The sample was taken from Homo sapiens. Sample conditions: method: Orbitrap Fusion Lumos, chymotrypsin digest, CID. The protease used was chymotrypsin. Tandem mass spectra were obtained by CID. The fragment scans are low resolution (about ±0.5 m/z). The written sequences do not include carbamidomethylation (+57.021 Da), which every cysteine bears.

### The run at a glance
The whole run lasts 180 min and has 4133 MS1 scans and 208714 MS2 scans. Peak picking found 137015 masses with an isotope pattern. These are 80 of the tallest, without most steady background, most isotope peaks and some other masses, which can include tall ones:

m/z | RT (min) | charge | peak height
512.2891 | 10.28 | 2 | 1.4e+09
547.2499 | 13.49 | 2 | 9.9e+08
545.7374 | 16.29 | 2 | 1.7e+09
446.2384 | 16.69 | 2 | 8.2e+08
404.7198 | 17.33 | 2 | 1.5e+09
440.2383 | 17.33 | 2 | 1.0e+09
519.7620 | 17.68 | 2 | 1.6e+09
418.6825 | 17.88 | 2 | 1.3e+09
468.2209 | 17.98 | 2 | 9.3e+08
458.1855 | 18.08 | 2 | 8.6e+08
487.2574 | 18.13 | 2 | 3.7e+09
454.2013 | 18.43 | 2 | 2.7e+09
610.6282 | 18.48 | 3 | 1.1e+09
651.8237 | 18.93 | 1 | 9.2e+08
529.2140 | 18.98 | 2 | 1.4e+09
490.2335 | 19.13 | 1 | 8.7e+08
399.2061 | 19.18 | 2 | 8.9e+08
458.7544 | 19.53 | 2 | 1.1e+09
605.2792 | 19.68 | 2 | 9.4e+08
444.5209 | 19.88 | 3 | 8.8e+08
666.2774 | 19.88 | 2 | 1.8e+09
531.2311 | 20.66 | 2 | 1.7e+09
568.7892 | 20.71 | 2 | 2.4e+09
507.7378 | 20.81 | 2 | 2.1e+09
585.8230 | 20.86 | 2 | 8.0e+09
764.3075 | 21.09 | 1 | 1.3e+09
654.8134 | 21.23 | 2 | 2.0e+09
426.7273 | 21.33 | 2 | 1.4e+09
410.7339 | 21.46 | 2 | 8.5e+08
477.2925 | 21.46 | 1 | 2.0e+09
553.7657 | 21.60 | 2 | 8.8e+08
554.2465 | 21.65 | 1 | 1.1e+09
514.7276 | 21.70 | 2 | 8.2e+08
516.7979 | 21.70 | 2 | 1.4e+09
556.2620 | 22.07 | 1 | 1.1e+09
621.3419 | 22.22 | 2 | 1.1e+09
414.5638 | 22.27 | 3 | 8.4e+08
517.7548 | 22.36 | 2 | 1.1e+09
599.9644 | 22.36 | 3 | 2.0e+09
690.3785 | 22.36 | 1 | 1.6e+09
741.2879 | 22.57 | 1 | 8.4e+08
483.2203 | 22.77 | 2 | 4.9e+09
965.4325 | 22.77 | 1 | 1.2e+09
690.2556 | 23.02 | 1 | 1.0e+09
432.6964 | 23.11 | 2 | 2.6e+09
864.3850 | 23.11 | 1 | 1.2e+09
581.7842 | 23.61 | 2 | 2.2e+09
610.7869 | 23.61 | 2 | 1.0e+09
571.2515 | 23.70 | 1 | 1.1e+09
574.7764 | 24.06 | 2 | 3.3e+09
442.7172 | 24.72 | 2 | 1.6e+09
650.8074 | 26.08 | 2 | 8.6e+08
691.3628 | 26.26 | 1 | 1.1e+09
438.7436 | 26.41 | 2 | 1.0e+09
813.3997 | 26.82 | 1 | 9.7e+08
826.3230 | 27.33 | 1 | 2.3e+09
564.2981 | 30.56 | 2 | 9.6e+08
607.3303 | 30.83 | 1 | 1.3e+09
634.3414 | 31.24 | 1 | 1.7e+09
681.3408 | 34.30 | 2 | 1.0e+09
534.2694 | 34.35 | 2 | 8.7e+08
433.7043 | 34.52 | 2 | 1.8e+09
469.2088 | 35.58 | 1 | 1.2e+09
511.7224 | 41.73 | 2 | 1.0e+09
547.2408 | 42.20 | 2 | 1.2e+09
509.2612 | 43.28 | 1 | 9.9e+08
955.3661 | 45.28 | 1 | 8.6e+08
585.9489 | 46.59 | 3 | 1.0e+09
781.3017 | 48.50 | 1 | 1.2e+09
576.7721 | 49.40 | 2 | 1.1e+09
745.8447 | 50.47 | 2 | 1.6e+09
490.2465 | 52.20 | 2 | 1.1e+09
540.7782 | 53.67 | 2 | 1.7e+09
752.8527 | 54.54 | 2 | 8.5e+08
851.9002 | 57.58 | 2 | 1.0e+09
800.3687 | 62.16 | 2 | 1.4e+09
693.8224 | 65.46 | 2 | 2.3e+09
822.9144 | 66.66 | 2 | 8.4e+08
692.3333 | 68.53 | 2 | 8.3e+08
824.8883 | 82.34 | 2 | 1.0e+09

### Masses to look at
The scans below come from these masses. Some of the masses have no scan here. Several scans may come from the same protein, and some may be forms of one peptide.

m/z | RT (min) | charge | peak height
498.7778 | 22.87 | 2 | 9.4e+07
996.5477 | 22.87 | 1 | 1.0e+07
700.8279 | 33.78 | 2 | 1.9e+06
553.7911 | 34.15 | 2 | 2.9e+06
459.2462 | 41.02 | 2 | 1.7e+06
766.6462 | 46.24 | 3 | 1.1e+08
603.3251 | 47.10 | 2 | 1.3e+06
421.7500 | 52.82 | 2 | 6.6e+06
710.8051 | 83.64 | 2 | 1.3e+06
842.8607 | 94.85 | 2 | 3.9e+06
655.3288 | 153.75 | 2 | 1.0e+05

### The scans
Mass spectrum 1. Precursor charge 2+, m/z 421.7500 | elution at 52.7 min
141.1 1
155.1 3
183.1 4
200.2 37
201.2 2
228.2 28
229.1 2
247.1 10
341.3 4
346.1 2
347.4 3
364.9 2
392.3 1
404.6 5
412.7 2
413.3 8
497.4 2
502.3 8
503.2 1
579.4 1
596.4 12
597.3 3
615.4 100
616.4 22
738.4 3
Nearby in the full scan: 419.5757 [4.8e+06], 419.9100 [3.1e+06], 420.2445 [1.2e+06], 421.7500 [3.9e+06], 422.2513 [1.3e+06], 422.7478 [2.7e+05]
Call: NIIRVPM (toss-up) or VQIRVPM (toss-up)
The fragments do not clearly separate these candidates.
From: Lysosomal acid glucosylceramidase (GBA1, P04062), if the peptide is right
Fragment ions under the best match:
ion	m/z
y5	615.4
a2	200.2
b2	228.2
y5 isotope	616.4
b5	596.4
y2	247.1
y4	502.3
b3	341.3
b6^2	347.4
prec-18^2	412.7
y6^2	364.9
y3	346.1
b4	497.4
y4 isotope	503.2
b5-17	579.4

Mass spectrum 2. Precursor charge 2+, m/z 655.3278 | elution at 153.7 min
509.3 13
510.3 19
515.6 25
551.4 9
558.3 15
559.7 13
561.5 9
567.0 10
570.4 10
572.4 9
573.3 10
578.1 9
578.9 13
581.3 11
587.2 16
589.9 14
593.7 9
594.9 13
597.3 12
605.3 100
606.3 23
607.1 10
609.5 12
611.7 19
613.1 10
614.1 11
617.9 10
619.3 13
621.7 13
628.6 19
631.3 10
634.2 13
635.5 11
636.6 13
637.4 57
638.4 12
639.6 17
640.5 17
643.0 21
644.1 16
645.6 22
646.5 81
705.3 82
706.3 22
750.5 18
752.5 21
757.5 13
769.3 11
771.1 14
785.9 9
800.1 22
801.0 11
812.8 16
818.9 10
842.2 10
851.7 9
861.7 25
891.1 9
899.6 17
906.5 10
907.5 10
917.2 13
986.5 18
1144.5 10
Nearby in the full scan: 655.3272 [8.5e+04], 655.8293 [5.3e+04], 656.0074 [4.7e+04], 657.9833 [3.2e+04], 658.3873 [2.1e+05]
Call: FDPPTFPALGTF (likely)
From: Lysosomal acid glucosylceramidase (GBA1, P04062), if the peptide is right
Fragment ions:
ion	m/z
y6	605.3
b6	705.3
prec-18^2	646.5
y6 isotope	606.3
b6 isotope	706.3
y7	752.5
b9	986.5
b5	558.3
b11	1144.5

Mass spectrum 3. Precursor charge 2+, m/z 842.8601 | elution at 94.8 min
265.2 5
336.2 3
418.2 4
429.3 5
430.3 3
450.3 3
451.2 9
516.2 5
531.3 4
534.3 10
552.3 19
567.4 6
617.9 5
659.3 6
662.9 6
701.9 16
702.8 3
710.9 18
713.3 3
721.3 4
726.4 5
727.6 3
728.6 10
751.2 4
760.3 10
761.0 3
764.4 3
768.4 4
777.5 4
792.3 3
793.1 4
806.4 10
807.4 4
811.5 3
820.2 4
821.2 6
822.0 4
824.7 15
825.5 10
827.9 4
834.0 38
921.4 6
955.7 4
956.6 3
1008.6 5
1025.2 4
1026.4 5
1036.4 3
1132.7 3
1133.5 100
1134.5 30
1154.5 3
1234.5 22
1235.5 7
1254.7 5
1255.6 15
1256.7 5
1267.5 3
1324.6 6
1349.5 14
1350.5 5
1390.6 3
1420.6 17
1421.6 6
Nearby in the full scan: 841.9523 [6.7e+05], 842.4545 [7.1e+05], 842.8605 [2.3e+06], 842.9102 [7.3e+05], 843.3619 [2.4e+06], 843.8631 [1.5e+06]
Call: TYADTPDDFQLHN(+0.98)F (near certain)
From: Lysosomal acid glucosylceramidase (GBA1, P04062)
Fragment ions:
ion	m/z
y9	1133.5
prec-18^2	834.0
y9 isotope	1134.5
y10	1234.5
b5	552.3
y12^2	710.9
y12	1420.6
y12-18^2	701.9
y11	1349.5
b13^2	760.3
y6	806.4
b5-18	534.3
b4	451.2
y10 isotope	1235.5
y7	921.4
y12 isotope	1421.6
y5	659.3
y9^2	567.4
y10^2	617.9
b9	1026.4
y11 isotope	1350.5
b2	265.2
y4	531.3
y3	418.2
y6 isotope	807.4
b11	1267.5
b3	336.2
b10	1154.5
y8	1036.4
b7	764.4

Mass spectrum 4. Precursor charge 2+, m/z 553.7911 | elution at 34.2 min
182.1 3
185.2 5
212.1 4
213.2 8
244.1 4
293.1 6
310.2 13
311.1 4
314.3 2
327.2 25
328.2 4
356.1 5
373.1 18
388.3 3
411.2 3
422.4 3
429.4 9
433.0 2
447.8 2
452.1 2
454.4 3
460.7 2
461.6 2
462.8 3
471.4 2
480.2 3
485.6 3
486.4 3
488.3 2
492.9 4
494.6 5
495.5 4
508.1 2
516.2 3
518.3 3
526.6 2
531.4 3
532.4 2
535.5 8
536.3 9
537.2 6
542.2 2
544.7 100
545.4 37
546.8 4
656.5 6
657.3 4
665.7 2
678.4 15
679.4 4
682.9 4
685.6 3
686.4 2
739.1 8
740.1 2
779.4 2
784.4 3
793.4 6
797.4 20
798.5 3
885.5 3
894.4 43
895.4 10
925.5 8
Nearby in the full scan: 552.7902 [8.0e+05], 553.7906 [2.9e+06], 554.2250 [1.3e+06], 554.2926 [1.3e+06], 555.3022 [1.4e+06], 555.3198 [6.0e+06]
Call: VLTDPEAAKY (near certain)
From: Lysosomal acid glucosylceramidase (GBA1, P04062)
Fragment ions:
ion	m/z
prec-18^2	544.7
y8	894.4
b8	797.4
y6	678.4
y2	310.2
y8 isotope	895.4
b4	429.4
b9	925.5
b2	213.2
y7	793.4
y2-17	293.1
a2	185.2
y6 isotope	679.4
y1	182.1
b4-18	411.2
b8 isotope	798.5
b8-18	779.4
b3	314.3

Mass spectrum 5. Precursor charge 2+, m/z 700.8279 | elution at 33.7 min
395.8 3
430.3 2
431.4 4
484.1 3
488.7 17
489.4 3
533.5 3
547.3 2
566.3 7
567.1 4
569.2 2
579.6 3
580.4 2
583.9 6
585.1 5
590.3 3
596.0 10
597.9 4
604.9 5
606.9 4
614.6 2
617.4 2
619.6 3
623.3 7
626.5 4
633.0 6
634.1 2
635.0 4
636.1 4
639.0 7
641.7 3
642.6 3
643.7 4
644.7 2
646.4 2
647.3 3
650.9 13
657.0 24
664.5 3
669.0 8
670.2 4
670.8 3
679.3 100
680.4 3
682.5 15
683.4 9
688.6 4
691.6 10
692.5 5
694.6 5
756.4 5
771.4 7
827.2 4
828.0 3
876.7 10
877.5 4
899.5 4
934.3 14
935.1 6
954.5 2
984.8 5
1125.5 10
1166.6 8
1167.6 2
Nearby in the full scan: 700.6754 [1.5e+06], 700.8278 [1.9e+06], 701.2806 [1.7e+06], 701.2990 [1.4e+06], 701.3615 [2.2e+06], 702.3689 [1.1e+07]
Call: SM(+15.99)GPIQAN(+0.98)HTGTGL (toss-up) or SM(+15.99)GPIQAN(+0.98)HTGTGI (toss-up)
I/L variants: identical fragment masses.
From: Lysosomal acid glucosylceramidase (GBA1, P04062)
Fragment ions under the best match:
ion	m/z
prec-18^2	691.6
y12	1166.6
y8	771.4
y9	899.5
y5-18	430.3
y12 isotope	1167.6

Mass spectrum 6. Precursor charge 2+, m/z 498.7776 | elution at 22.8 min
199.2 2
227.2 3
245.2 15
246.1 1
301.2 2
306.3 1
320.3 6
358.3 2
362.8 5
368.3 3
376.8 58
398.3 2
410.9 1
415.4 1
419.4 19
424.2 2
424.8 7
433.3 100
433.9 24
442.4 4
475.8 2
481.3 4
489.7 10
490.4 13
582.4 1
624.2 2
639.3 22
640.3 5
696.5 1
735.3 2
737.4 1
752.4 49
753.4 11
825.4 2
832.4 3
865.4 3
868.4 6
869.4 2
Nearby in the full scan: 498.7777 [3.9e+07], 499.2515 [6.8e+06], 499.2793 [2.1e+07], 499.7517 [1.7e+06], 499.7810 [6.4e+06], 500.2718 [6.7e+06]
Call: ANHTGTGLLL (near certain)
From: Lysosomal acid glucosylceramidase (GBA1, P04062)
Fragment ions:
ion	m/z
b9^2	433.3
b8^2	376.8
b8	752.4
b7	639.3
y2	245.2
b8 isotope	753.4
prec-18^2	489.7
b7^2	320.3
b7 isotope	640.3
b5	481.3
y2-18	227.2
b9	865.4
b8-17	735.3
y3	358.3

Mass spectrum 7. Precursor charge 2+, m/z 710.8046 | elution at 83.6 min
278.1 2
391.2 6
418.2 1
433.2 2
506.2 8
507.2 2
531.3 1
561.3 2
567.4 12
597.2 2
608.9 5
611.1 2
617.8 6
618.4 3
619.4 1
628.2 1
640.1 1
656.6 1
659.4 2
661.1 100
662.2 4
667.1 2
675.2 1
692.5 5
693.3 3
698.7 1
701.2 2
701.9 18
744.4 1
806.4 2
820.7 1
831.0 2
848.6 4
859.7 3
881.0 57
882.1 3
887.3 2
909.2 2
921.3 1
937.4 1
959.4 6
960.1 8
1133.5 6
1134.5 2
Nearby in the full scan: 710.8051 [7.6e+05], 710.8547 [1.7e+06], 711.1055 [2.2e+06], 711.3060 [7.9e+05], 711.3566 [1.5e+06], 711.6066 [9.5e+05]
Against scan 3, this peptide measures about 264.11 Da lighter. The peaks in common include that scan's y9, y9^2 and y10^2.
Call: ADTPDDFQLHN(+0.98)F (very likely)
From: Lysosomal acid glucosylceramidase (GBA1, P04062)
Fragment ions:
ion	m/z
prec-18^2	701.9
y9^2	567.4
y10^2	617.8
y9	1133.5
y10-18^2	608.9
y9 isotope	1134.5

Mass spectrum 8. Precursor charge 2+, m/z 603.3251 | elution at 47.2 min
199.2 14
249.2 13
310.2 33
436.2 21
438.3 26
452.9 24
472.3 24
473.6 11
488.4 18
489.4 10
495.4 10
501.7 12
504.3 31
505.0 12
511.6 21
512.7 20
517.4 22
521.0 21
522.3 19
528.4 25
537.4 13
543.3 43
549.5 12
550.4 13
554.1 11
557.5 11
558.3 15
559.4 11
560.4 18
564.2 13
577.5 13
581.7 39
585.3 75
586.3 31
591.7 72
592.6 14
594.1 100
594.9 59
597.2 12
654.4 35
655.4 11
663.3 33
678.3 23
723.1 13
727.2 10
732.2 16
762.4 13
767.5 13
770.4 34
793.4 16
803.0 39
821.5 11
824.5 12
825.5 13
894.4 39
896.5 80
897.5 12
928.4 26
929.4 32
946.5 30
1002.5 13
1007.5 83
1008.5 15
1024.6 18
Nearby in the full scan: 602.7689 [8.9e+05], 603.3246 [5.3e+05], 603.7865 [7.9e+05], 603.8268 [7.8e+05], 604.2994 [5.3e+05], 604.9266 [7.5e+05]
Compared with scan 4, this peptide measures about 99.07 Da heavier. Recurring here: that scan's y2, y6, y7 and y8. Moved by the same mass: scan 4's b4 to 528.4 (b5 here), b8 to 896.5 (b9 here), b9 to 1024.6 (b10 here).
Call: VVLTDPEAAKY (near certain)
From: Lysosomal acid glucosylceramidase (GBA1, P04062)
Fragment ions:
ion	m/z
prec-18^2	594.1
y9	1007.5
b9	896.5
y8	894.4
y2	310.2
y9^2	504.3
b5	528.4
y6	678.3
b10	1024.6
y7	793.4
y9 isotope	1008.5
b2	199.2
y5-17	564.2
b8	825.5
b9 isotope	897.5

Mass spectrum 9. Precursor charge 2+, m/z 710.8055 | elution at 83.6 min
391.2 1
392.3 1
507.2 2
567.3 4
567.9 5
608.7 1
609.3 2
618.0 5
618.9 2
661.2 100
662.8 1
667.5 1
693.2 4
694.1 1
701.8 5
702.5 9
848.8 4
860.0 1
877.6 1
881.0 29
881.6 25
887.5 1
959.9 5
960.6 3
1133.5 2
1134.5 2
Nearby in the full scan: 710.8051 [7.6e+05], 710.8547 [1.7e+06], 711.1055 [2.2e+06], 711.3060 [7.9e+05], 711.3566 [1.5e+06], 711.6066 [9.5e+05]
Call: ADTPDDFQLHN(+0.98)F (long shot) or ADTPDDFQ(+0.98)LHNF (long shot)
The peaks do not settle the modification site.
From: Lysosomal acid glucosylceramidase (GBA1, P04062), if the peptide is right
Fragment ions under the best match:
ion	m/z
y10^2	618.0
prec-18^2	701.8
y9^2	567.3
y9	1133.5

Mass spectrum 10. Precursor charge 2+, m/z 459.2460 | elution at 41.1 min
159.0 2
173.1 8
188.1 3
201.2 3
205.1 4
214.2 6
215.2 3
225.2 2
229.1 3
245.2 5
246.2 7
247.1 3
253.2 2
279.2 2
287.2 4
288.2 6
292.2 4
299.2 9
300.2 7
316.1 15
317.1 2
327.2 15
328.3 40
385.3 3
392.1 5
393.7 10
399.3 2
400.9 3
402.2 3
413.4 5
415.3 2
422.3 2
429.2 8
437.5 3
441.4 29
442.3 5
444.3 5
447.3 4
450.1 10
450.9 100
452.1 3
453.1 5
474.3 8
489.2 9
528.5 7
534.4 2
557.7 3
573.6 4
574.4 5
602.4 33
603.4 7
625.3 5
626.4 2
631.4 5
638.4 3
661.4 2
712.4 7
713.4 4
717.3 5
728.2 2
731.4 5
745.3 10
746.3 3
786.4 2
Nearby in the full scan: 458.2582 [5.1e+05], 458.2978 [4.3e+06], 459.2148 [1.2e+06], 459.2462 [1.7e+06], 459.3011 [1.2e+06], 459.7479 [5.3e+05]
Call: WEQSVRL (near certain)
From: Lysosomal acid glucosylceramidase (GBA1, P04062)
Fragment ions:
ion	m/z
y5	602.4
b2	316.1
prec-18^2	450.1
b6^2	393.7
y4	474.3
y5 isotope	603.4
b3	444.3
y6	731.4
b6	786.4

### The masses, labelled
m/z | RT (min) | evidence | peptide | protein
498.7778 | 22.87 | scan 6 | ANHTGTGLLL | GBA1
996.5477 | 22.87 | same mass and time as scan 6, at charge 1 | ANHTGTGLLL | GBA1
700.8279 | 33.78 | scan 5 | SM(+15.99)GPIQAN(+0.98)HTGTGL (I or L uncertain) | GBA1
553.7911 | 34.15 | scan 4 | VLTDPEAAKY | GBA1
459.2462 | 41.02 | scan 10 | WEQSVRL | GBA1
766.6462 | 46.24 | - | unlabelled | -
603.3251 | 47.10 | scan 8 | VVLTDPEAAKY | GBA1
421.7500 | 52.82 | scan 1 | NIIRVPM (uncertain) | GBA1, if the peptide is right
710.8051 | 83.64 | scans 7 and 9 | ADTPDDFQLHN(+0.98)F | GBA1
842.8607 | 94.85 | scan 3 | TYADTPDDFQLHN(+0.98)F | GBA1
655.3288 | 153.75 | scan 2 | FDPPTFPALGTF (uncertain) | GBA1, if the peptide is right

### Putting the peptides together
- Scans 3, 4, 5, 6, 7, 8 and 10: 7 peptides of Lysosomal acid glucosylceramidase (GBA1, P04062). These scans cover residues 91-106, 173-186, 333-343 and 387-393 of its 536 residues. Scans 1, 2 and 9 may belong here too.